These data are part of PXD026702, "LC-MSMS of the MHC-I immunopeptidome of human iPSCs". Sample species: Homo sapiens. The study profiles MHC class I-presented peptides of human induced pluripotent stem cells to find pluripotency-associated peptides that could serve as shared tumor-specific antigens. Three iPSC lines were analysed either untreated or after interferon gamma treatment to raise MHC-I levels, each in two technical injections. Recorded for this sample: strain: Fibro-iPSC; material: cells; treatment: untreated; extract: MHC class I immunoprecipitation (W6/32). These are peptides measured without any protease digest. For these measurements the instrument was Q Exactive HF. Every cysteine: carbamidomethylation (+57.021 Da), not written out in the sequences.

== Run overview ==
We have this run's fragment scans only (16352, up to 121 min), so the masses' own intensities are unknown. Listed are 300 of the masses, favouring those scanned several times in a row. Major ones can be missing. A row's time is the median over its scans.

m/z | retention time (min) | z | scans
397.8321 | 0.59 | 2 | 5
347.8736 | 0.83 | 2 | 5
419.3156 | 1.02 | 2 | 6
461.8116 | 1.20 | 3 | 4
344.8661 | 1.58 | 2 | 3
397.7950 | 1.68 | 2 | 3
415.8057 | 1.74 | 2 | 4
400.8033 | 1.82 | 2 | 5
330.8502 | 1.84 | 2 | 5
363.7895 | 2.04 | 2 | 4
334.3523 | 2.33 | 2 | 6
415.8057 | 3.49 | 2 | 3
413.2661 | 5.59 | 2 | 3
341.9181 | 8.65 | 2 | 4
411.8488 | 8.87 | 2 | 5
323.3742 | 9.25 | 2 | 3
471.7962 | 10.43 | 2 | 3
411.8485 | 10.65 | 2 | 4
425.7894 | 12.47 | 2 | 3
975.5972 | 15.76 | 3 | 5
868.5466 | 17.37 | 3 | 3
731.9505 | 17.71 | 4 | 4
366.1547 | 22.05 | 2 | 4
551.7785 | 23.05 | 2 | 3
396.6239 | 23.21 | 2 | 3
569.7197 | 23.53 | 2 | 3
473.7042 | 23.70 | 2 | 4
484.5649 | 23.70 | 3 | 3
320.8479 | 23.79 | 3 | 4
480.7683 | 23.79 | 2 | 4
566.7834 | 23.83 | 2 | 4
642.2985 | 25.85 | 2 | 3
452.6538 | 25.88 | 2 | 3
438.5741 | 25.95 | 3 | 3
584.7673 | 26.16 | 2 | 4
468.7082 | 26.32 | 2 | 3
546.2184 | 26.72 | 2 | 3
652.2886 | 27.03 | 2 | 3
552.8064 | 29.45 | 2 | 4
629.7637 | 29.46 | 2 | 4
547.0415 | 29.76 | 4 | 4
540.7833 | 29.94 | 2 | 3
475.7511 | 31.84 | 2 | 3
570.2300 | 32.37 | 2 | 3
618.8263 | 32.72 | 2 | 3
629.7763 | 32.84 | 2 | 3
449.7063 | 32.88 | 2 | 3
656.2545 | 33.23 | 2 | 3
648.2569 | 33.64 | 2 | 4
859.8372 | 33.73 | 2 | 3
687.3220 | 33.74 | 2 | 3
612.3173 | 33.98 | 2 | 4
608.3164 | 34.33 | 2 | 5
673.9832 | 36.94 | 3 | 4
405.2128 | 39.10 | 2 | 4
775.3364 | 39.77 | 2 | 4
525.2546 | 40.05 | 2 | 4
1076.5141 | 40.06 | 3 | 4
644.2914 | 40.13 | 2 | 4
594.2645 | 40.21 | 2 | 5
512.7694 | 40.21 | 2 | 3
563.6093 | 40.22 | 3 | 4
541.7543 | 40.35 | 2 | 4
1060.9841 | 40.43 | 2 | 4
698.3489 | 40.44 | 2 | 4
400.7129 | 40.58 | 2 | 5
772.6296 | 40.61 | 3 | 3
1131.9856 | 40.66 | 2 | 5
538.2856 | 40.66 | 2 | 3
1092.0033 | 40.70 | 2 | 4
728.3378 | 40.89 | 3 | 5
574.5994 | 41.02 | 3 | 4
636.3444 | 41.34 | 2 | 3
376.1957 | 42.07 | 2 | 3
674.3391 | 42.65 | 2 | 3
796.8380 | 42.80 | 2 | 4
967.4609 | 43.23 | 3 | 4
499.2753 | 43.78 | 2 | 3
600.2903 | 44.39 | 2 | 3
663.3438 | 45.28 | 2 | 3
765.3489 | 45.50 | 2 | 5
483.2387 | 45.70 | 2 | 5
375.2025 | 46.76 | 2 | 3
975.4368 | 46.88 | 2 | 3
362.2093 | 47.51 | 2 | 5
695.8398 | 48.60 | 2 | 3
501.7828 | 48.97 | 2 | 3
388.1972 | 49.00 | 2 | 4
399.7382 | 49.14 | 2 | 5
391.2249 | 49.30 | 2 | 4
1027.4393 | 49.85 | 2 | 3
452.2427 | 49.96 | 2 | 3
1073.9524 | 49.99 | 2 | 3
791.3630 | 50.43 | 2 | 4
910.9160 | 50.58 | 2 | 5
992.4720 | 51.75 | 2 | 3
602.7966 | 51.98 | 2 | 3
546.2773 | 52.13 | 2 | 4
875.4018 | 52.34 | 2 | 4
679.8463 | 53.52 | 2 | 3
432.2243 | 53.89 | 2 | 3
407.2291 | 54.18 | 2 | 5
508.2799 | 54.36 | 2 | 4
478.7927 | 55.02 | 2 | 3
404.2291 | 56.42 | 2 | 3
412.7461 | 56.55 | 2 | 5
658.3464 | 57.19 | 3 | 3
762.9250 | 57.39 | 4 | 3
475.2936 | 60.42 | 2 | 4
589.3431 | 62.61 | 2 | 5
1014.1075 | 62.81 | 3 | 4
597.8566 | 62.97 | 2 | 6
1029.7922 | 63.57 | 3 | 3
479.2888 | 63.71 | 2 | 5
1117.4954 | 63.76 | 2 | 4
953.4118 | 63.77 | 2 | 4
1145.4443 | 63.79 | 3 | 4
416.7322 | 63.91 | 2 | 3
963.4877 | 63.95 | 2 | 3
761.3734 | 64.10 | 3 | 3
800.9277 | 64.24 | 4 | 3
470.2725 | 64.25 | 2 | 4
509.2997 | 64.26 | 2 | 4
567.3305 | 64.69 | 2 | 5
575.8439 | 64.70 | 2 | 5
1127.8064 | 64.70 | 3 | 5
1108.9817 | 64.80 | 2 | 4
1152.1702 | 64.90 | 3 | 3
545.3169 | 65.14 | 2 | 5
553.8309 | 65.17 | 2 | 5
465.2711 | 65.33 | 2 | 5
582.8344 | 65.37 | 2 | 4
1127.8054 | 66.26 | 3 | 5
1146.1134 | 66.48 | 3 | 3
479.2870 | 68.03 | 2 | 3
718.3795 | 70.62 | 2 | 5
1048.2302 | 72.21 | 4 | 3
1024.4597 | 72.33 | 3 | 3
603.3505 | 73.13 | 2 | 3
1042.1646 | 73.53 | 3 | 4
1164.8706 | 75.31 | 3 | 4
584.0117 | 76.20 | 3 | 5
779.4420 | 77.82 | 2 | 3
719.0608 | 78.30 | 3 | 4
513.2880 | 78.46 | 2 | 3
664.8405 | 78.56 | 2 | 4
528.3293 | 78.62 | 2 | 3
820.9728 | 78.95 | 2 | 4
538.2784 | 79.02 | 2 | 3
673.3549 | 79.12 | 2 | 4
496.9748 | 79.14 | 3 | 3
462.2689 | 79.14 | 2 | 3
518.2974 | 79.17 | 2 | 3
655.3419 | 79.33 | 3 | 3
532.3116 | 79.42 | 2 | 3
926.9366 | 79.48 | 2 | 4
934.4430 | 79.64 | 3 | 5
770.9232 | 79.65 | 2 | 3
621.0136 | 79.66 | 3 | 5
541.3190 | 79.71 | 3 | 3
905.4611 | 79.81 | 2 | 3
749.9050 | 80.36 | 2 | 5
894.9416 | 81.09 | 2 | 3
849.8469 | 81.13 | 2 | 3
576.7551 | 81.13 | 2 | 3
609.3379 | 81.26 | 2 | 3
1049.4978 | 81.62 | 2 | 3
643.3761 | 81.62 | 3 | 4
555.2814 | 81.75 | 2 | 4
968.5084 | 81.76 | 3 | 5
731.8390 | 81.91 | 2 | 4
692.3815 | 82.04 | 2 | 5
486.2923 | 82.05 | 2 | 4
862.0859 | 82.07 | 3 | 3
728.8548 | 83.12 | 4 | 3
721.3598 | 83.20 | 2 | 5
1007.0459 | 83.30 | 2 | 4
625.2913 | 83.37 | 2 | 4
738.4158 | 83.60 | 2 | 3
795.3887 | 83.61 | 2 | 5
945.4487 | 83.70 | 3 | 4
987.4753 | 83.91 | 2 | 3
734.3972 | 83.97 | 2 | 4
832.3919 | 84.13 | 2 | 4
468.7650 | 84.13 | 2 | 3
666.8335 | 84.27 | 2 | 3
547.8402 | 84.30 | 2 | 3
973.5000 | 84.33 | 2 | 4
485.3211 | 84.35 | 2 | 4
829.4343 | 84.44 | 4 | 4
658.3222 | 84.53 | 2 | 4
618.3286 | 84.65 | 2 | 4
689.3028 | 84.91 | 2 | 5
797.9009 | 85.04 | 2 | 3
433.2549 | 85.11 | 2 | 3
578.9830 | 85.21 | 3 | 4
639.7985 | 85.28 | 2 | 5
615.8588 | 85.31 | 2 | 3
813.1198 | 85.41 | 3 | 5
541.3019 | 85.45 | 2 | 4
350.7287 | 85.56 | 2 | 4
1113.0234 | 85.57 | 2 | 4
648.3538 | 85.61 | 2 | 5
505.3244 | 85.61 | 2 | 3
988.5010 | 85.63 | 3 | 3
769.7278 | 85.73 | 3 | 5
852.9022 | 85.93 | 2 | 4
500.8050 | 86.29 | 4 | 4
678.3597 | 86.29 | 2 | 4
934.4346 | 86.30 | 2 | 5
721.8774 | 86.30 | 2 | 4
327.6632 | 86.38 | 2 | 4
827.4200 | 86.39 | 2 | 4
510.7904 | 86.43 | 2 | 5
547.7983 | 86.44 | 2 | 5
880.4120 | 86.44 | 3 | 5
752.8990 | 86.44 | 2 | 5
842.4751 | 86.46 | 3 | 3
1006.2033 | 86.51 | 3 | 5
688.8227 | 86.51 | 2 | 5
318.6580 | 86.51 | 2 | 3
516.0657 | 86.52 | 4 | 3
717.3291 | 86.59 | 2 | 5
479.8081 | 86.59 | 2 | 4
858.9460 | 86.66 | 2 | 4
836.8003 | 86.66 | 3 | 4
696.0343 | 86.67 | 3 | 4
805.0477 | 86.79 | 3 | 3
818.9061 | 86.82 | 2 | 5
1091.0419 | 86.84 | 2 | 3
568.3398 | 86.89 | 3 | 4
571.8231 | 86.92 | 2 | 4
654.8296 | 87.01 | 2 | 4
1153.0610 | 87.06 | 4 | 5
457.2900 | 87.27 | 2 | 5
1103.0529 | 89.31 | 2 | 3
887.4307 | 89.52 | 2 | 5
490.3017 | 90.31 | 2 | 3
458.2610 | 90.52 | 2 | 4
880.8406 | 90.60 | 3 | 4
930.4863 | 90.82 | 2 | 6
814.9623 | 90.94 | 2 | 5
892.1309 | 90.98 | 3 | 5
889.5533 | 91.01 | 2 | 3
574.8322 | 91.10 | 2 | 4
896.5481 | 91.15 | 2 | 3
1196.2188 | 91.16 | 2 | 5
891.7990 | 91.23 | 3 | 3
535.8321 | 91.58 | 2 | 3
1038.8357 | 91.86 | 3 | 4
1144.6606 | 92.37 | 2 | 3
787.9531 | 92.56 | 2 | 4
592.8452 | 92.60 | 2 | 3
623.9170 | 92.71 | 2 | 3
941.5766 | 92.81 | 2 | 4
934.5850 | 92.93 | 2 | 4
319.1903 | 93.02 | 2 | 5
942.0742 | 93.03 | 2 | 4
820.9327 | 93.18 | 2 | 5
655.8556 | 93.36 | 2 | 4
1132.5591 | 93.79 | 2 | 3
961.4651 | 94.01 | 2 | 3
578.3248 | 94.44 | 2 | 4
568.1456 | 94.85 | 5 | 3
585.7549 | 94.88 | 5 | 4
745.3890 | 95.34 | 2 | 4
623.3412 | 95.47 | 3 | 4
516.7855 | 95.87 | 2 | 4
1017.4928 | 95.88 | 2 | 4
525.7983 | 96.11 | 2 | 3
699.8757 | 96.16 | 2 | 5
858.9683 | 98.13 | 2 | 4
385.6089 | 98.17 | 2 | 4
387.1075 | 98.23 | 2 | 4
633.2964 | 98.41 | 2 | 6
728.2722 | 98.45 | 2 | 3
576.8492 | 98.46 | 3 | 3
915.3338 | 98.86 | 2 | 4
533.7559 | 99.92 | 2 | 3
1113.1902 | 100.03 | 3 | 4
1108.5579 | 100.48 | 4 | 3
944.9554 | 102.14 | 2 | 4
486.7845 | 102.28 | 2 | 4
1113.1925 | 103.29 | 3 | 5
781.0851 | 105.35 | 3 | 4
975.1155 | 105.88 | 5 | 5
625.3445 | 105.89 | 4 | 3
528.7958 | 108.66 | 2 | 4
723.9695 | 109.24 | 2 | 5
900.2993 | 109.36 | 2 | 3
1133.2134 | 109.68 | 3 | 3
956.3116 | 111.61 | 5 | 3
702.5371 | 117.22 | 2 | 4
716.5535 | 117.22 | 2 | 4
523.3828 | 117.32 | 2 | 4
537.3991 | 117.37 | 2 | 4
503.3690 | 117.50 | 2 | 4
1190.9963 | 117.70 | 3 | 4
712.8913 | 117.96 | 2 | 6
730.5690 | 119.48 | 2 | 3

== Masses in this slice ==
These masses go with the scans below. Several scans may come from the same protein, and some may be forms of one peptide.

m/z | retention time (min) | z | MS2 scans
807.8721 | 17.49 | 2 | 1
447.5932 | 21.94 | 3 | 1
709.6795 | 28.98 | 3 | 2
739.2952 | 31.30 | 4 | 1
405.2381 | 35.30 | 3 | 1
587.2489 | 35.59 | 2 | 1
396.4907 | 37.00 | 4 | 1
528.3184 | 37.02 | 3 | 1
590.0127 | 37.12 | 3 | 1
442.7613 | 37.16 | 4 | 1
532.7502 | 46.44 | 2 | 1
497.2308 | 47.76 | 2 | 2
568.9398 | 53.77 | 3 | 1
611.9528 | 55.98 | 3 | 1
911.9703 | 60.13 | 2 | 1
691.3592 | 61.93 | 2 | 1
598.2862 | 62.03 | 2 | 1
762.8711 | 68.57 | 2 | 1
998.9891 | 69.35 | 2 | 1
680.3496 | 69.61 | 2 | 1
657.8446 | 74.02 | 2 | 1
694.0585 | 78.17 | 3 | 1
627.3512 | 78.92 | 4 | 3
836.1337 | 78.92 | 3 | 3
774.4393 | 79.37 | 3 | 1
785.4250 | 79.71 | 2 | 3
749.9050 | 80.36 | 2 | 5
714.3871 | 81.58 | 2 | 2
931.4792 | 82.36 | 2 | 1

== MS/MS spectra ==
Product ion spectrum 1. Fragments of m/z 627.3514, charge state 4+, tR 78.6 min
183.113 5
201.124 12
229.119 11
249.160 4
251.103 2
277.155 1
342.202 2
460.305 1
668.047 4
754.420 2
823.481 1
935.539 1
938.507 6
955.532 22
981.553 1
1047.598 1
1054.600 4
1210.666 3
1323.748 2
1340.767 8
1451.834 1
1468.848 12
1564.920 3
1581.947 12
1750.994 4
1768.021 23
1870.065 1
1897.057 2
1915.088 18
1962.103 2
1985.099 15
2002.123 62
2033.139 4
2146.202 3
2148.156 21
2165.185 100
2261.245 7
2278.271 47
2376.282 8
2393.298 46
Annotated peaks: 201.124 is a2, 229.119 is b2, 249.160 is IY-CO internal, 251.103 is YS internal, 277.155 is IY internal, 342.202 is b3, 668.047 is y17+++, 938.507 is y8-NH3, 955.532 is y8, 1054.600 is y9, 1323.748 is y12-NH3, 1340.767 is y12, 1451.834 is y13-NH3, 1468.848 is y13, 1564.920 is y14-NH3, 1581.947 is y14, 1750.994 is y15-NH3, 1768.021 is y15, 1915.088 is y16, 1985.099 is y17-NH3, 2002.123 is y17, 2148.156 is y18-NH3, 2165.185 is y18, 2261.245 is y19-NH3, 2278.271 is y19, 2376.282 is y20-NH3, 2393.298 is y20
Peptide: LDIYSFWLKSAKVPERKLQAN
Probability correct: 0.99
Source protein: Nucleolar and coiled-body phosphoprotein 1 (NOLC1, Q14978)

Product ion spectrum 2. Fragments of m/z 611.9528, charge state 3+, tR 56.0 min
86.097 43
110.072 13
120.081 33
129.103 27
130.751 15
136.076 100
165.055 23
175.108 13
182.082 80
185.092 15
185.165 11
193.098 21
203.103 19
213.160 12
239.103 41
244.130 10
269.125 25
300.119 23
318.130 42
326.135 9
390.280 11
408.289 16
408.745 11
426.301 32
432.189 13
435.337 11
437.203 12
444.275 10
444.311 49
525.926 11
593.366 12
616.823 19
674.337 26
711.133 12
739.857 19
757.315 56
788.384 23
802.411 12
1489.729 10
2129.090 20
Annotated peaks: 86.097 is imm L/I, 120.081 is imm F, 408.745 is y6++, 525.926 is y13+++, 616.823 is y10++, 674.337 is y11++, 739.857 is y12++, 788.384 is y13++
Peptide: EEPMDTEADLQFRPR
Probability correct: 0.90
Source protein: 26S proteasome non-ATPase regulatory subunit 3 (PSMD3, O43242)

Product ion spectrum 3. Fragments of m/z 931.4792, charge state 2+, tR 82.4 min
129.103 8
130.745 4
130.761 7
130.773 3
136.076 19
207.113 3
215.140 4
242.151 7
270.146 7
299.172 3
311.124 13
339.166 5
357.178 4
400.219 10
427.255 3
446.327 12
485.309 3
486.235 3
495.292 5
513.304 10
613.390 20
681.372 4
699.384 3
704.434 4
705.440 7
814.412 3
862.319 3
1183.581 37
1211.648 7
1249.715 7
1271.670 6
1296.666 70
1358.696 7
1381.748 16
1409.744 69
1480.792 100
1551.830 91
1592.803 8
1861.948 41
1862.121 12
Annotated peaks: 136.076 is imm Y, 242.151 is a3, 270.146 is b3, 311.124 is y2, 339.166 is b4-H2O, 357.178 is b4, 427.255 is ELLA internal, 486.235 is b5-H2O, 1183.581 is b11, 1271.670 is y11, 1296.666 is b12, 1358.696 is y12, 1381.748 is a13, 1409.744 is b13, 1480.792 is b14, 1551.830 is b15, 1592.803 is y14, 1861.948 is precursor
Peptide: [Acetyl]-AGVSFSGHRLELLAAYE
Probability correct: 0.99
Source protein: Drebrin (DBN1, Q16643)

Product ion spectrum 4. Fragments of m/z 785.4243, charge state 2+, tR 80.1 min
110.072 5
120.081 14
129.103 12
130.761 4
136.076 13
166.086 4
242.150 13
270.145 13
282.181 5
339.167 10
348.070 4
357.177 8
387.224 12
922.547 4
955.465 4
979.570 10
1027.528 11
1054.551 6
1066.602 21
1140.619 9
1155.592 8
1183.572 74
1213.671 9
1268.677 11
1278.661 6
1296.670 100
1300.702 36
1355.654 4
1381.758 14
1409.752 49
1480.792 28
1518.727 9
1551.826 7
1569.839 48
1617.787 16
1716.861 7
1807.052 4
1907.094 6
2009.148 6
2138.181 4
Against scan 3, the neutral mass is about 292.11 Da lighter. Recurring here: that scan's b3, b4, b12, b13 and b14. Moved by the same mass: that scan's y11 to 979.570 (y9 here), y12 to 1066.602 (y10 here), y14 to 1300.702 (y12 here).
Annotated peaks: 110.072 is imm H, 120.081 is imm F, 242.150 is a3, 270.145 is b3, 339.167 is b4-H2O, 357.177 is b4, 922.547 is y8, 979.570 is y9, 1054.551 is b10, 1066.602 is y10, 1213.671 is y11, 1268.677 is a12, 1278.661 is b12-H2O, 1296.670 is b12, 1300.702 is y12, 1381.758 is y13-H2O, 1409.752 is b13, 1480.792 is b14, 1569.839 is precursor
Peptide: [Acetyl]-AGVSFSGHRLELLAA
Probability correct: 0.99
Source protein: Drebrin (DBN1, Q16643)

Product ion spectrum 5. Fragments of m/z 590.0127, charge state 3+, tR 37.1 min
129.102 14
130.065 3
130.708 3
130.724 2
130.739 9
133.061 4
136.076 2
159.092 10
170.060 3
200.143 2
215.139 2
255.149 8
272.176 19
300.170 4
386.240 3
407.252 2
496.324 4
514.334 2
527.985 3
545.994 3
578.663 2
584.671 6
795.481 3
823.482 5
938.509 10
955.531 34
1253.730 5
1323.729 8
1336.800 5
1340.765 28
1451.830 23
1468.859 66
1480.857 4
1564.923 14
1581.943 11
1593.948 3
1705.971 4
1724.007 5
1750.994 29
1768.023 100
Compared with scan 1, the neutral mass is about 738.36 Da lighter. The peaks in common include scan 1's y8, y12, y13 and y14.
Annotated peaks: 133.061 is y1, 159.092 is imm W, 272.176 is a2, 300.170 is b2, 386.240 is SAKV internal, 407.252 is b7++, 527.985 is y14+++, 795.481 is b7-H2O, 938.509 is y8-NH3, 955.531 is y8, 1253.730 is y11, 1323.729 is y12-NH3, 1340.765 is y12, 1451.830 is y13-NH3, 1468.859 is y13, 1564.923 is b13, 1581.943 is y14, 1768.023 is precursor
Peptide: WLKSAKVPERKLQAN
Probability correct: 0.99
Source protein: Nucleolar and coiled-body phosphoprotein 1 (NOLC1, Q14978)

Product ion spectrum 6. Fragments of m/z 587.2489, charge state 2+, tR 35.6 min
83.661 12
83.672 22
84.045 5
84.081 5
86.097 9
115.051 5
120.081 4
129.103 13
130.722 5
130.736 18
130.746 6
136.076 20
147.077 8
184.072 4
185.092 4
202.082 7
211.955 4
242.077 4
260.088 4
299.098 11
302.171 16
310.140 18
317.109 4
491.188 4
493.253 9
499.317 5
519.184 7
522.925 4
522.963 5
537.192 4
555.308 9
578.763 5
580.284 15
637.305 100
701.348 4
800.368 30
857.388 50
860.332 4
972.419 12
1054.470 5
Annotated peaks: 115.051 is b2, 120.081 is imm F, 136.076 is imm Y, 184.072 is b3-H2O, 202.082 is b3, 242.077 is GSD-H2O internal, 260.088 is GSD internal, 299.098 is b4-H2O, 317.109 is b4, 493.253 is y5, 519.184 is b6-H2O, 537.192 is b6, 580.284 is y6, 637.305 is y7, 800.368 is y8, 857.388 is y9, 972.419 is y10
Peptide: GGSDGYGSGRGFG
Probability correct: 0.99
Source protein: Heterogeneous nuclear ribonucleoproteins A2/B1 (HNRNPA2B1, P22626)

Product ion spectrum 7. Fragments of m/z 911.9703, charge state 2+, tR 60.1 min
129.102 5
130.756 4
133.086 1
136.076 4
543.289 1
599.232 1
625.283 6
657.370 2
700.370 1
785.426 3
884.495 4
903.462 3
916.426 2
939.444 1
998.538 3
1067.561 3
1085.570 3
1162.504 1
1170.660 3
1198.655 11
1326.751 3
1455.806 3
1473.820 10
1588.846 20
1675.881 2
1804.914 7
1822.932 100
Annotated peaks: 543.289 is b11++, 625.283 is y5, 657.370 is b7, 785.426 is b8, 884.495 is b9, 903.462 is precursor-NH3++, 939.444 is y8, 998.538 is b10, 1067.561 is b11-H2O, 1085.570 is b11, 1170.660 is a12, 1198.655 is b12, 1326.751 is b13, 1455.806 is b14-H2O, 1473.820 is b14, 1588.846 is b15, 1675.881 is b16, 1822.932 is precursor
Peptide: RGGSISVQVNSIKFDSE
Probability correct: 0.99
Source protein: Nucleolar and coiled-body phosphoprotein 1 (NOLC1, Q14978)

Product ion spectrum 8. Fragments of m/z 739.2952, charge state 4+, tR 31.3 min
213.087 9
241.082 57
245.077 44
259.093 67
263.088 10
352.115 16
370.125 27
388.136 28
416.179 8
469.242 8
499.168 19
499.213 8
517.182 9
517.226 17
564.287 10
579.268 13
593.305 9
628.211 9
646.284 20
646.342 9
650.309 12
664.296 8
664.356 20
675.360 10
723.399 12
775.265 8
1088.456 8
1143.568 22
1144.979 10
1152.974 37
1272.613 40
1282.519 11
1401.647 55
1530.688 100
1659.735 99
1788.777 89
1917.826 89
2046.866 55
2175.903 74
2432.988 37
Annotated peaks: 241.082 is EE-H2O internal, 245.077 is y2-H2O, 259.093 is EE internal, 263.088 is y2, 370.125 is EEE-H2O internal, 388.136 is EEE internal, 517.182 is EEEE internal, 1088.456 is b17++, 1143.568 is b9, 1152.974 is b18++, 1272.613 is b10, 1401.647 is b11, 1530.688 is b12, 1659.735 is b13, 1788.777 is b14, 1917.826 is b15, 2046.866 is b16, 2175.903 is b17
Peptide: RKKVEEEDEEEEEEEEEEEEEED
Probability correct: 0.99
Source protein: High mobility group protein B3 (HMGB3, O15347)

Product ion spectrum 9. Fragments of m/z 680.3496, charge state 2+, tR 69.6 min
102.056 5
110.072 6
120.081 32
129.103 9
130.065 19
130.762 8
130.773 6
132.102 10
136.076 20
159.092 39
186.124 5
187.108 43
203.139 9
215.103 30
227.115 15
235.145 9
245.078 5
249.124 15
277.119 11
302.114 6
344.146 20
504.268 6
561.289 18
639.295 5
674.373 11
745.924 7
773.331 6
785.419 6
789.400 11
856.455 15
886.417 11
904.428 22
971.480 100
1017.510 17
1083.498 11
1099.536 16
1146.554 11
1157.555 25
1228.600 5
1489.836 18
Annotated peaks: 102.056 is imm E, 132.102 is y1, 159.092 is imm W, 203.139 is y2, 785.419 is b7, 856.455 is b8, 971.480 is b9, 1157.555 is b10, 1228.600 is b11
Peptide: VIREESAADWAL
Probability correct: 0.90
Source protein: Drebrin (DBN1, Q16643)

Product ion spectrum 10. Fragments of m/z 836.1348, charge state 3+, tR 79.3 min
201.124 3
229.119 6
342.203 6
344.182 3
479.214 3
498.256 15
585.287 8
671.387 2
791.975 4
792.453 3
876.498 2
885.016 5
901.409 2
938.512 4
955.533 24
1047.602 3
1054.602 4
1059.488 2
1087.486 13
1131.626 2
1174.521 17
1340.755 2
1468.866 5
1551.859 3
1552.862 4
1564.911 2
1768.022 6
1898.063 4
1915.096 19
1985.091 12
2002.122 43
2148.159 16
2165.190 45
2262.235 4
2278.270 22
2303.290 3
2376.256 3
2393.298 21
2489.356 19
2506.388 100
Same neutral mass as scan 1, at another charge. Recurring here: that scan's y12, y13, y15, y16, y17, y18, y19 and y20.
Annotated peaks: 201.124 is a2, 229.119 is b2, 342.203 is b3, 479.214 is DIYS internal, 938.512 is y8-NH3, 955.533 is y8, 1054.602 is y9, 1340.755 is y12, 1468.866 is y13, 1551.859 is b13, 1552.862 is b13 isotope, 1564.911 is y14-NH3, 1768.022 is y15, 1898.063 is y16-NH3, 1915.096 is y16, 1985.091 is y17-NH3, 2002.122 is y17, 2148.159 is y18-NH3, 2165.190 is y18, 2278.270 is y19, 2303.290 is b19, 2376.256 is y20-NH3, 2393.298 is y20, 2506.388 is precursor
Peptide: LDIYSFWLKSAKVPERKLQAN
Probability correct: 0.99
Source protein: Nucleolar and coiled-body phosphoprotein 1 (NOLC1, Q14978)

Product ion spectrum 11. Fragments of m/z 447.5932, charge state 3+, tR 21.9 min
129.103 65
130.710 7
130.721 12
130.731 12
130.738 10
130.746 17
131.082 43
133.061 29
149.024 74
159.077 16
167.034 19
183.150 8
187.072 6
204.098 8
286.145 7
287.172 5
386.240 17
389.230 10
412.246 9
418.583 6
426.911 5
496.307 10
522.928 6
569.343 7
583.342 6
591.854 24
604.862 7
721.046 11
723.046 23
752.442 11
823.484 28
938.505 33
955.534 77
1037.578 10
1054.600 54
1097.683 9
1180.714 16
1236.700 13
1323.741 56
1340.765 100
Relative to scan 10, this peptide measures about 1165.62 Da lighter. Shared peaks include that scan's y8 and y9. Shifted by that mass: scan 10's b13 to 386.240 (b4 here).
Annotated peaks: 131.082 is a2, 133.061 is y1, 159.077 is b2, 187.072 is y2-NH3, 204.098 is y2, 287.172 is b3, 386.240 is b4, 418.583 is y11+++, 496.307 is b9-H2O++, 569.343 is b10++, 583.342 is y10-NH3++, 591.854 is y10++, 604.862 is b11++, 752.442 is PERKLQ internal, 938.505 is y8-NH3, 955.534 is y8, 1037.578 is y9-NH3, 1054.600 is y9, 1236.700 is y11-NH3, 1340.765 is precursor
Peptide: SAKVPERKLQAN
Probability correct: 0.90
Source protein: Nucleolar and coiled-body phosphoprotein 1 (NOLC1, Q14978)

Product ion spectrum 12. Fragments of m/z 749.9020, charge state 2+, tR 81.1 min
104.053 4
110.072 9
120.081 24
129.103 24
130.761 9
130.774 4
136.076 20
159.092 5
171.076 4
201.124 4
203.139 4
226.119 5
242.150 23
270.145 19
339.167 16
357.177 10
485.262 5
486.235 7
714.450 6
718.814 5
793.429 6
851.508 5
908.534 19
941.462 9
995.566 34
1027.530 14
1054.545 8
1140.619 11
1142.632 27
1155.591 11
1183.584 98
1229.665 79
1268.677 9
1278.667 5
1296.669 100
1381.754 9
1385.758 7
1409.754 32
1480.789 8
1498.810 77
Relative to scan 4, the neutral mass is about 71.04 Da lighter. Shared peaks include that scan's b3, b4, b10, b12 and b13. Moved by the same mass: that scan's y8 to 851.508 (y7 here), y9 to 908.534 (y8 here), y10 to 995.566 (y9 here), y11 to 1142.632 (y10 here), y12 to 1229.665 (y11 here).
Annotated peaks: 110.072 is imm H, 120.081 is imm F, 171.076 is b2, 203.139 is y2, 242.150 is a3, 270.145 is b3, 339.167 is b4-H2O, 357.177 is b4, 486.235 is b5-H2O, 714.450 is y6, 851.508 is y7, 908.534 is y8, 941.462 is b9, 995.566 is y9, 1054.545 is b10, 1142.632 is y10, 1155.591 is a11, 1183.584 is b11, 1229.665 is y11, 1268.677 is a12, 1278.667 is b12-H2O, 1296.669 is b12, 1381.754 is a13, 1385.758 is y13, 1409.754 is b13, 1498.810 is precursor
Peptide: [Acetyl]-AGVSFSGHRLELLA
Probability correct: 0.99
Source protein: Drebrin (DBN1, Q16643)

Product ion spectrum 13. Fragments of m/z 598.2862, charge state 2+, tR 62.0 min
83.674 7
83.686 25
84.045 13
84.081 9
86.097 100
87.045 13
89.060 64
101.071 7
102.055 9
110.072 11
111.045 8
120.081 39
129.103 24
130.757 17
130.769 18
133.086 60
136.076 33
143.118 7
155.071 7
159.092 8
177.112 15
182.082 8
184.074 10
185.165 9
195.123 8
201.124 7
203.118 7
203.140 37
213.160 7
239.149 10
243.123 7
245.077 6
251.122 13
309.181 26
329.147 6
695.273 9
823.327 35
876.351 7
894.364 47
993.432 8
Annotated peaks: 84.045 is imm E-H2O, 86.097 is imm L/I, 101.071 is imm Q, 102.055 is imm E, 120.081 is imm F, 203.140 is y2, 251.122 is a2, 329.147 is AEQ internal, 695.273 is b6, 823.327 is b7, 876.351 is b8-H2O, 894.364 is b8, 993.432 is b9
Peptide: FMESAEQAVLA
Probability correct: 0.90
Source protein: Drebrin (DBN1, Q16643)

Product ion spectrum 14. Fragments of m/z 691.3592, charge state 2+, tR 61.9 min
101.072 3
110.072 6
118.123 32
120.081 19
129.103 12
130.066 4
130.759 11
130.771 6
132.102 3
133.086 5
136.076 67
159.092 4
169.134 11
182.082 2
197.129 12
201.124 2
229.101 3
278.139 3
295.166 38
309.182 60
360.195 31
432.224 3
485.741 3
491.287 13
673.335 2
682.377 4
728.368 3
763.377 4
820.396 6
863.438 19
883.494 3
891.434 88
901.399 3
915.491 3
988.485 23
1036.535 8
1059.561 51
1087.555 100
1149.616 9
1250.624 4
Annotated peaks: 132.102 is y1, 136.076 is imm Y, 169.134 is PV-CO internal, 197.129 is PV internal, 295.166 is y2, 360.195 is PVY internal, 485.741 is b10-H2O++, 491.287 is y4, 763.377 is b7, 820.396 is b8, 863.438 is a9, 891.434 is b9, 988.485 is b10, 1059.561 is a11, 1087.555 is b11, 1250.624 is b12
Peptide: YSERVGAGAPVYL
Probability correct: 0.99
Source protein: Histone H2A type 1-D (H2AC7, P20671) (or a close relative)

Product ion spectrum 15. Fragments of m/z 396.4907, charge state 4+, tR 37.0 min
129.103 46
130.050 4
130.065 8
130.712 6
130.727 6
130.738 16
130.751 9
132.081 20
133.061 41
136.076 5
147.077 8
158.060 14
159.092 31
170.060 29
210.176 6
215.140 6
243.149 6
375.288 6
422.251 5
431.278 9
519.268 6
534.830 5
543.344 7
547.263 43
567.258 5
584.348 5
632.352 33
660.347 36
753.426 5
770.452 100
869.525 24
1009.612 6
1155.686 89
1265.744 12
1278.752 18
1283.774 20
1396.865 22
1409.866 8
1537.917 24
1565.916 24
Relative to scan 5, the neutral mass is about 185.08 Da lighter. Shifted by that mass: that scan's y8 to 770.452 (y6 here), y12 to 1155.686 (y10 here), y13 to 1283.774 (y11 here), y14 to 1396.865 (y12 here).
Annotated peaks: 130.050 is y1-NH3, 147.077 is y1, 159.092 is imm W, 534.830 is y9++, 753.426 is y6-NH3, 770.452 is y6, 869.525 is y7, 1155.686 is y10, 1283.774 is y11, 1396.865 is y12
Peptide: WLKSAKVPERKLQ
Probability correct: 0.99
Source protein: Nucleolar and coiled-body phosphoprotein 1 (NOLC1, Q14978)

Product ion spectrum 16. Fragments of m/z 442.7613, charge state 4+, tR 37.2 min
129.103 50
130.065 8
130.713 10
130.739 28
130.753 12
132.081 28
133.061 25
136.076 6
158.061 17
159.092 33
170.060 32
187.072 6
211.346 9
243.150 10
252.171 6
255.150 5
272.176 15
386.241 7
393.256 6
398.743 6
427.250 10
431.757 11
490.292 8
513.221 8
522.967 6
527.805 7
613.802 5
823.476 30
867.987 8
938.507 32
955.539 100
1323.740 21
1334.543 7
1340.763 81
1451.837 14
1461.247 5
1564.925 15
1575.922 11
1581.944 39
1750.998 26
Same neutral mass as scan 5, in a different charge state and at about the same time. Recurring here: that scan's b13, y1, y8, y12 and y14.
Annotated peaks: 133.061 is y1, 159.092 is imm W, 187.072 is y2-NH3, 272.176 is a2, 386.241 is SAKV internal, 398.743 is b7-NH3++, 490.292 is y13+++, 527.805 is y9++, 938.507 is y8-NH3, 955.539 is y8, 1323.740 is y12-NH3, 1340.763 is y12, 1451.837 is y13-NH3, 1564.925 is b13, 1581.944 is y14
Peptide: WLKSAKVPERKLQAN
Probability correct: 0.99
Source protein: Nucleolar and coiled-body phosphoprotein 1 (NOLC1, Q14978)

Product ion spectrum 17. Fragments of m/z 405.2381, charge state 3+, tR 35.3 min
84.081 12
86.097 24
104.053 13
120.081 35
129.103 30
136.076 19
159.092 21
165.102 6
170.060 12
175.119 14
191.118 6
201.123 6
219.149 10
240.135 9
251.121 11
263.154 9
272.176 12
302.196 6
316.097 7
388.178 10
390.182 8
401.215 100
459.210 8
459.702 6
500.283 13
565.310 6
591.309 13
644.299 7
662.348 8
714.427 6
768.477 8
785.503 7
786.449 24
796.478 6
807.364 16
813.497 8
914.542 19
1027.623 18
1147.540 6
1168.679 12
Relative to scan 15, the neutral mass is about 369.24 Da lighter. Moved by the same mass: that scan's y6 to 401.215 (y3 here), y7 to 500.283 (y4 here), y10 to 786.449 (y7 here), y11 to 914.542 (y8 here), y12 to 1027.623 (y9 here).
Annotated peaks: 84.081 is imm K-NH3, 86.097 is imm L/I, 159.092 is imm W, 175.119 is y1, 272.176 is a2, 401.215 is y3, 500.283 is y4, 714.427 is b6, 785.503 is a7, 786.449 is y7, 796.478 is b7-NH3, 813.497 is b7, 914.542 is y8, 1027.623 is y9
Peptide: WLKSAKVPER
Probability correct: 0.90
Source protein: Nucleolar and coiled-body phosphoprotein 1 (NOLC1, Q14978)

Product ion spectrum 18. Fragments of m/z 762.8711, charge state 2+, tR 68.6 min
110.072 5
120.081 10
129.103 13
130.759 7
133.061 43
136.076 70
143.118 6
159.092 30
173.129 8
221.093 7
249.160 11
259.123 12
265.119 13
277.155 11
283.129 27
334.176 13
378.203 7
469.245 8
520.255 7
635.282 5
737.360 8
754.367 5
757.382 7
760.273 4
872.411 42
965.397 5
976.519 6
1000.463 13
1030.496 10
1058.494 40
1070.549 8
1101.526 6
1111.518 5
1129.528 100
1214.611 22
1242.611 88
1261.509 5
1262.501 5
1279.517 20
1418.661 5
Annotated peaks: 136.076 is imm Y, 159.092 is imm W, 249.160 is LY-CO internal, 265.119 is y2-H2O, 277.155 is LY internal, 283.129 is y2, 378.203 is y3-H2O, 757.382 is b7, 872.411 is b8, 1030.496 is a9, 1058.494 is b9, 1101.526 is a10, 1111.518 is b10-H2O, 1129.528 is b10, 1214.611 is a11, 1242.611 is b11
Peptide: IREESAADWALYT
Probability correct: 0.90
Source protein: Drebrin (DBN1, Q16643)
Apparently also in the isolation window: YGLWDTNDEQGLN (2+, m/z 762.83): 133.061 is y1, 221.093 is b2, 334.176 is b3, 520.255 is b4, 635.282 is b5, 965.397 is b8, 1279.517 is b11

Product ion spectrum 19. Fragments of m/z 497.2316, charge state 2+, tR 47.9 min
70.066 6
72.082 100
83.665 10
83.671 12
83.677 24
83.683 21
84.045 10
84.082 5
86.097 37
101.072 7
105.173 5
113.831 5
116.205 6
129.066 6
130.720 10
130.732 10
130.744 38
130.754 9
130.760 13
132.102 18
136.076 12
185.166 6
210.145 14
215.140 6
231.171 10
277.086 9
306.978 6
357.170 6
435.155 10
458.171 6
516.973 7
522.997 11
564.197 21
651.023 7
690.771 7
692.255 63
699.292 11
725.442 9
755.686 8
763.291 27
Annotated peaks: 72.082 is imm V, 84.045 is imm E-H2O, 86.097 is imm L/I, 101.072 is imm Q, 132.102 is y1, 231.171 is y2, 277.086 is b2, 435.155 is b4, 564.197 is b5, 692.255 is b6, 699.292 is b7-CH4SO, 763.291 is b7
Peptide: M[Oxidation]ESAEQAVL
Probability correct: 0.99
Source protein: Drebrin (DBN1, Q16643)

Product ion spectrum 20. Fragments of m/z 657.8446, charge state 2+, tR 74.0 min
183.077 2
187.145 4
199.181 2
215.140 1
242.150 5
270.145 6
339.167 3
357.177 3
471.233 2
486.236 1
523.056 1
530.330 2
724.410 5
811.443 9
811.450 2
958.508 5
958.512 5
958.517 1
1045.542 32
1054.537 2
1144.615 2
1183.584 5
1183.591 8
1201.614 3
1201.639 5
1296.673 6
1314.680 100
Relative to scan 12, the neutral mass is about 184.11 Da lighter. The peaks in common include scan 12's b3, b4, b10 and b11. Shifted by that mass: that scan's y6 to 530.330 (y4 here), y8 to 724.410 (y6 here), y9 to 811.443 (y7 here), y10 to 958.512 (y8 here), y11 to 1045.542 (y9 here).
Annotated peaks: 242.150 is a3, 270.145 is b3, 339.167 is b4-H2O, 357.177 is b4, 471.233 is b9++, 486.236 is b5-H2O, 530.330 is y4, 724.410 is y6, 811.443 is y7, 958.512 is y8, 1045.542 is y9, 1054.537 is b10, 1144.615 is y10, 1183.584 is b11, 1201.639 is y11, 1314.680 is precursor
Peptide: [Acetyl]-AGVSFSGHRLEL
Probability correct: 0.99
Source protein: Drebrin (DBN1, Q16643)

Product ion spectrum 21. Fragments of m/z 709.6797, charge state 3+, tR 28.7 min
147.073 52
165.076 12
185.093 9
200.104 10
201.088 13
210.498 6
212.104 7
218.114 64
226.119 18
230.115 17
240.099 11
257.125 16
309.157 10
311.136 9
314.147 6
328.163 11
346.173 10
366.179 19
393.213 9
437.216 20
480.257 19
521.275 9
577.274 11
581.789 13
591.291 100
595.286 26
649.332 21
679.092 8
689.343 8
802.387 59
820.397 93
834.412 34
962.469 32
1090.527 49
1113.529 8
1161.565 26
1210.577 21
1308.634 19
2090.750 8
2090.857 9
Annotated peaks: 200.104 is y2-H2O, 201.088 is y2-NH3, 212.104 is b2-H2O, 218.114 is y2, 230.115 is b2, 309.157 is b3-H2O, 314.147 is QQG internal, 328.163 is y3-H2O, 346.173 is y3, 366.179 is b4-H2O, 393.213 is PPPT internal, 437.216 is PGGPQ internal, 521.275 is PPPTQ internal, 577.274 is b7-H2O, 595.286 is b7, 649.332 is PPPTQQ internal, 802.387 is b9-H2O, 820.397 is b9, 1113.529 is y10, 1210.577 is y11
Peptide: QTPGPGGPQPPPTQQGQQQAQ
Probability correct: 0.90
Source protein: Far upstream element-binding protein 2 (KHSRP, Q92945)

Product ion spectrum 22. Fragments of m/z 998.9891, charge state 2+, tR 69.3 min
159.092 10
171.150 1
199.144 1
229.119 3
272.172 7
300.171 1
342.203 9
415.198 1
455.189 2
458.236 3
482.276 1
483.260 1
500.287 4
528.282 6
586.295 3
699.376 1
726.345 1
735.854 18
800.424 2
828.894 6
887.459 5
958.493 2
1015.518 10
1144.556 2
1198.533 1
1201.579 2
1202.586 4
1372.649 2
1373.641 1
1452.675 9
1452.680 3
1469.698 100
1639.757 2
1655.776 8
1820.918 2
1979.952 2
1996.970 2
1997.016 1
Annotated peaks: 159.092 is imm W, 229.119 is b2, 272.172 is y2, 300.171 is LW internal, 342.203 is b3, 415.198 is DLW internal, 455.189 is PGNGE internal, 458.236 is y4, 500.287 is a4, 528.282 is b4, 586.295 is y5, 699.376 is y6, 726.345 is y15-H2O++, 800.424 is y7, 887.459 is y8, 958.493 is y9, 1015.518 is y10, 1144.556 is y11, 1201.579 is y12, 1372.649 is y14, 1373.641 is y14 isotope, 1452.675 is y15-NH3, 1469.698 is y15, 1655.776 is y16, 1996.970 is precursor
Peptide: IDLWPGNGEGASTLQGEPR
Probability correct: 0.99
Source protein: Drebrin (DBN1, Q16643)

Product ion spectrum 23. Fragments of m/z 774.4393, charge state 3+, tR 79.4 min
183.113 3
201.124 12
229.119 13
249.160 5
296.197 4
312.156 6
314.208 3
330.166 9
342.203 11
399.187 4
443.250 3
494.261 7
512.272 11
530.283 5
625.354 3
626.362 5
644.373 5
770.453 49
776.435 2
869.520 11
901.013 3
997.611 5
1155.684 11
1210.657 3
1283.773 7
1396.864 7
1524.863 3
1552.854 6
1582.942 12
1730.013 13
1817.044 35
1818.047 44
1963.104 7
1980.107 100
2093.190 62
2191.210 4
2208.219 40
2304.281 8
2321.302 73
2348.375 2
Against scan 1, this peptide measures about 185.08 Da lighter. Shared peaks include that scan's b2 and b3. Shifted by that mass: that scan's y8 to 770.453 (y6 here), y9 to 869.520 (y7 here), y12 to 1155.684 (y10 here), y13 to 1283.773 (y11 here), y14 to 1396.864 (y12 here).
Annotated peaks: 201.124 is a2, 229.119 is b2, 314.208 is a3, 342.203 is b3, 770.453 is y6, 776.435 is b13++, 869.520 is y7, 997.611 is y8, 1155.684 is y10, 1283.773 is y11, 1396.864 is y12, 1582.942 is y13, 1730.013 is y14, 1817.044 is y15, 1818.047 is y15 isotope, 1980.107 is y16, 2093.190 is y17, 2191.210 is y18-NH3, 2208.219 is y18, 2321.302 is precursor
Peptide: LDIYSFWLKSAKVPERKLQ
Probability correct: 0.99
Source protein: Nucleolar and coiled-body phosphoprotein 1 (NOLC1, Q14978)

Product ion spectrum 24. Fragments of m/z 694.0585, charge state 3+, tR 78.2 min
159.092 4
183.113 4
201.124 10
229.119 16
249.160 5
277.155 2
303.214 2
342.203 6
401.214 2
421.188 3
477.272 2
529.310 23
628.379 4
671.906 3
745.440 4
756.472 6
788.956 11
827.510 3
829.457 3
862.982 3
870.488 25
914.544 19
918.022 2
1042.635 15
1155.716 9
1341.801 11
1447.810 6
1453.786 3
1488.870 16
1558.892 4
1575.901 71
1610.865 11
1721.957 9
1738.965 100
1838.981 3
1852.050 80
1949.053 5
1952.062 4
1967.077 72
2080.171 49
Against scan 23, the neutral mass is about 241.14 Da lighter. Shared peaks include scan 23's b2 and b3. Moved by the same mass: that scan's y6 to 529.310 (y4 here), y7 to 628.379 (y5 here), y8 to 756.472 (y6 here), y10 to 914.544 (y8 here), y11 to 1042.635 (y9 here).
Annotated peaks: 159.092 is imm W, 201.124 is a2, 229.119 is b2, 249.160 is IY-CO internal, 277.155 is IY internal, 303.214 is y2, 342.203 is b3, 421.188 is SFW internal, 529.310 is y4, 628.379 is y5, 756.472 is y6, 827.510 is y7, 914.544 is y8, 918.022 is y15-NH3++, 1042.635 is y9, 1155.716 is y10, 1341.801 is y11, 1488.870 is y12, 1575.901 is y13, 1738.965 is y14, 1852.050 is y15, 1949.053 is y16-H2O, 1967.077 is y16, 2080.171 is precursor
Peptide: LDIYSFWLKSAKVPERK
Probability correct: 0.99
Source protein: Nucleolar and coiled-body phosphoprotein 1 (NOLC1, Q14978)

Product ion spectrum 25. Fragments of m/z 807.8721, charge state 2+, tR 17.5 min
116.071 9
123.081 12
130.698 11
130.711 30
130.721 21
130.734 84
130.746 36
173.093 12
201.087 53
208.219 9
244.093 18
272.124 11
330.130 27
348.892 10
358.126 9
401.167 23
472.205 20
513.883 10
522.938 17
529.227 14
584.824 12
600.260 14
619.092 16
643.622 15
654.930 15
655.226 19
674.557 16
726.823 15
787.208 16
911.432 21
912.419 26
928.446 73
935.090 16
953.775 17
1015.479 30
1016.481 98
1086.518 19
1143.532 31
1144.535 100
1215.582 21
Annotated peaks: 173.093 is a2, 201.087 is b2, 244.093 is y2-H2O, 272.124 is EAA internal, 330.130 is b3, 401.167 is b4, 472.205 is b5, 529.227 is b6, 600.260 is b7, 911.432 is y9-NH3, 928.446 is y9, 1015.479 is y10, 1086.518 is y11, 1143.532 is y12
Peptide: AEEAAGASPAKANGQEN
Probability correct: 0.90
Source protein: MARCKS-related protein (MARCKSL1, P49006)

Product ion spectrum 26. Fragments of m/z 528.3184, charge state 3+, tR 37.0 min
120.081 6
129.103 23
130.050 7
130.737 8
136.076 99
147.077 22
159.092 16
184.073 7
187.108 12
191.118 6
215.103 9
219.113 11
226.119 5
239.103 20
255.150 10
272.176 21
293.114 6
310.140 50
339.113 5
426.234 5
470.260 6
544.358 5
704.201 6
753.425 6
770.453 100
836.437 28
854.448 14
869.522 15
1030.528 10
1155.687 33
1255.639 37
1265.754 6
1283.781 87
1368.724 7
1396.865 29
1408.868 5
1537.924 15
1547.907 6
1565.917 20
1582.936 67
Same neutral mass as scan 15, in a different charge state and at about the same time. Shared peaks include scan 15's y1, y6, y7, y10, y11 and y12.
Annotated peaks: 130.050 is y1-NH3, 147.077 is y1, 159.092 is imm W, 272.176 is a2, 544.358 is y4, 753.425 is y6-NH3, 770.453 is y6, 869.522 is y7, 1155.687 is y10, 1283.781 is y11, 1396.865 is y12, 1582.936 is precursor
Peptide: WLKSAKVPERKLQ
Probability correct: 0.99
Source protein: Nucleolar and coiled-body phosphoprotein 1 (NOLC1, Q14978)

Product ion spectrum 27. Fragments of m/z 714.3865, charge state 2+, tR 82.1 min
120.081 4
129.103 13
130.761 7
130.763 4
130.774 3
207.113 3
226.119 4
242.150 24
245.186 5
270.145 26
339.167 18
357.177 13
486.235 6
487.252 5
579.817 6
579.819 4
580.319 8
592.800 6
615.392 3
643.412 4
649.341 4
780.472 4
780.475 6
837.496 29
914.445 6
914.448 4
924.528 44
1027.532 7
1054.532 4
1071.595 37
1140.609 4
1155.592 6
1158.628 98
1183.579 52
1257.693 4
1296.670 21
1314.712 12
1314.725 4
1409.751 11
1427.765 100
Relative to scan 12, the neutral mass is about 71.03 Da lighter. The peaks in common include that scan's b3, b4, b11 and b12. Moved by the same mass: scan 12's y6 to 643.412 (y5 here), y7 to 780.472 (y6 here), y8 to 837.496 (y7 here), y9 to 924.528 (y8 here), y10 to 1071.595 (y9 here).
Annotated peaks: 120.081 is imm F, 242.150 is a3, 245.186 is y2, 270.145 is b3, 339.167 is b4-H2O, 357.177 is b4, 486.235 is b5-H2O, 579.817 is y10++, 580.319 is y10++ isotope, 643.412 is y5, 780.472 is y6, 837.496 is y7, 924.528 is y8, 1071.595 is y9, 1140.609 is y10-H2O, 1155.592 is a11, 1158.628 is y10, 1183.579 is b11, 1257.693 is y11, 1296.670 is b12, 1314.712 is y12, 1427.765 is precursor
Peptide: [Acetyl]-AGVSFSGHRLELL
Probability correct: 0.99
Source protein: Drebrin (DBN1, Q16643)

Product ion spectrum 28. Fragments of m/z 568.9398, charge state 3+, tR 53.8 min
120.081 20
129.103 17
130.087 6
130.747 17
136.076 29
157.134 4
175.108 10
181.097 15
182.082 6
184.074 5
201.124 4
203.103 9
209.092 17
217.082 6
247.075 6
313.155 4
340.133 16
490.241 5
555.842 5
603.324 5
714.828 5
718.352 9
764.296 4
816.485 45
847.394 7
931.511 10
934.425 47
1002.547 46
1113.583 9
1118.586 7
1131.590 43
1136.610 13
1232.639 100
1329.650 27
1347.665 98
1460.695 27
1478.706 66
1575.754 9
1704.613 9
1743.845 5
Annotated peaks: 120.081 is imm F, 209.092 is b2-H2O, 217.082 is DT internal, 247.075 is MD internal, 340.133 is b3-H2O, 816.485 is y6, 931.511 is y7, 1002.547 is y8, 1113.583 is y9-H2O, 1131.590 is y9, 1232.639 is y10, 1329.650 is y11-H2O, 1347.665 is y11, 1460.695 is y12-H2O, 1478.706 is y12, 1575.754 is y13
Peptide: EPMDTEADLQFRPR
Probability correct: 0.99
Source protein: 26S proteasome non-ATPase regulatory subunit 3 (PSMD3, O43242)

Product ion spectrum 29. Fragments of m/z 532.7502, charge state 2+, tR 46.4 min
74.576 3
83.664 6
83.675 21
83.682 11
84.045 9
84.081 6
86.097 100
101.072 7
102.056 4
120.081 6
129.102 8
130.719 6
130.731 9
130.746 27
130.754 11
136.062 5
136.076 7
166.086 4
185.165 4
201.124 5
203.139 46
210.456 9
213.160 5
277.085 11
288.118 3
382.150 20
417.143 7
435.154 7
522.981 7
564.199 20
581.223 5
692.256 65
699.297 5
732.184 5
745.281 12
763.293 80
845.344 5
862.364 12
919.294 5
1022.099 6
Against scan 19, the neutral mass is about 71.04 Da heavier. The peaks in common include that scan's b2, b4, b5, b6 and b7. Moved by the same mass: that scan's y1 to 203.139 (y2 here).
Annotated peaks: 84.045 is imm E-H2O, 86.097 is imm L/I, 101.072 is imm Q, 102.056 is imm E, 185.165 is VL-CO internal, 203.139 is y2, 213.160 is VL internal, 277.085 is b2, 288.118 is ESA internal, 417.143 is b4-H2O, 435.154 is b4, 564.199 is b5, 692.256 is b6, 699.297 is b7-CH4SO, 745.281 is b7-H2O, 763.293 is b7, 862.364 is b8
Peptide: M[Oxidation]ESAEQAVLA
Probability correct: 0.99
Source protein: Drebrin (DBN1, Q16643)

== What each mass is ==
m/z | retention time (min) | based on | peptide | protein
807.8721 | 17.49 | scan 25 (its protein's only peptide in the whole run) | AEEAAGASPAKANGQEN | MARCKSL1 (rests on one peptide)
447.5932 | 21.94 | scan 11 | SAKVPERKLQAN | NOLC1
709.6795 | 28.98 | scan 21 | QTPGPGGPQPPPTQQGQQQAQ | KHSRP
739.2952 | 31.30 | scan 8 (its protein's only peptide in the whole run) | RKKVEEEDEEEEEEEEEEEEEED | HMGB3 (rests on one peptide)
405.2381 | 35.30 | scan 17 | WLKSAKVPER | NOLC1
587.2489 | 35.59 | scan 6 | GGSDGYGSGRGFG | HNRNPA2B1
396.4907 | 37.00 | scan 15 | WLKSAKVPERKLQ | NOLC1
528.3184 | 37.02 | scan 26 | WLKSAKVPERKLQ | NOLC1
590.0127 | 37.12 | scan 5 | WLKSAKVPERKLQAN | NOLC1
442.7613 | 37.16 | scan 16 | WLKSAKVPERKLQAN | NOLC1
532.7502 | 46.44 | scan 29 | M[Oxidation]ESAEQAVLA | DBN1
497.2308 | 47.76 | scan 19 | M[Oxidation]ESAEQAVL | DBN1
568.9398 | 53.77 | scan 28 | EPMDTEADLQFRPR | PSMD3
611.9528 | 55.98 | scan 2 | EEPMDTEADLQFRPR | PSMD3
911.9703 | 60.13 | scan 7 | RGGSISVQVNSIKFDSE | NOLC1
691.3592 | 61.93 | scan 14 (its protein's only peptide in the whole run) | YSERVGAGAPVYL | H2AC7 (or a close relative) (rests on one peptide)
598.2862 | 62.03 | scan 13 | FMESAEQAVLA | DBN1
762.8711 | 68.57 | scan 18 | IREESAADWALYT | DBN1
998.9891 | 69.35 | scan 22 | IDLWPGNGEGASTLQGEPR | DBN1
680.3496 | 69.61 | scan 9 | VIREESAADWAL | DBN1
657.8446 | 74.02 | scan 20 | [Acetyl]-AGVSFSGHRLEL | DBN1
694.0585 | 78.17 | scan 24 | LDIYSFWLKSAKVPERK | NOLC1
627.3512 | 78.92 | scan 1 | LDIYSFWLKSAKVPERKLQAN | NOLC1
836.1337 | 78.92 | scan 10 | LDIYSFWLKSAKVPERKLQAN | NOLC1
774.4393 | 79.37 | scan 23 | LDIYSFWLKSAKVPERKLQ | NOLC1
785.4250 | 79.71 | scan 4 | [Acetyl]-AGVSFSGHRLELLAA | DBN1
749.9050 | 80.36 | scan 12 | [Acetyl]-AGVSFSGHRLELLA | DBN1
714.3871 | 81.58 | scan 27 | [Acetyl]-AGVSFSGHRLELL | DBN1
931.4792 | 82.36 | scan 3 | [Acetyl]-AGVSFSGHRLELLAAYE | DBN1

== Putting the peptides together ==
- Scans 1, 5, 7, 10, 11, 15, 16, 17, 23, 24 and 26: 8 peptides of Nucleolar and coiled-body phosphoprotein 1 (NOLC1, Q14978). These scans cover residues 51-71 and 683-699 of its 699 residues.
- Scans 2 and 28: 2 peptides of 26S proteasome non-ATPase regulatory subunit 3 (PSMD3, O43242). These scans cover residues 136-150 of its 534 residues.
- Scans 3, 4, 9, 12, 13, 18, 19, 20, 22, 27 and 29: 11 peptides of Drebrin (DBN1, Q16643). These scans cover residues 2-18, 20-33, 423-433 and 476-494 of its 649 residues.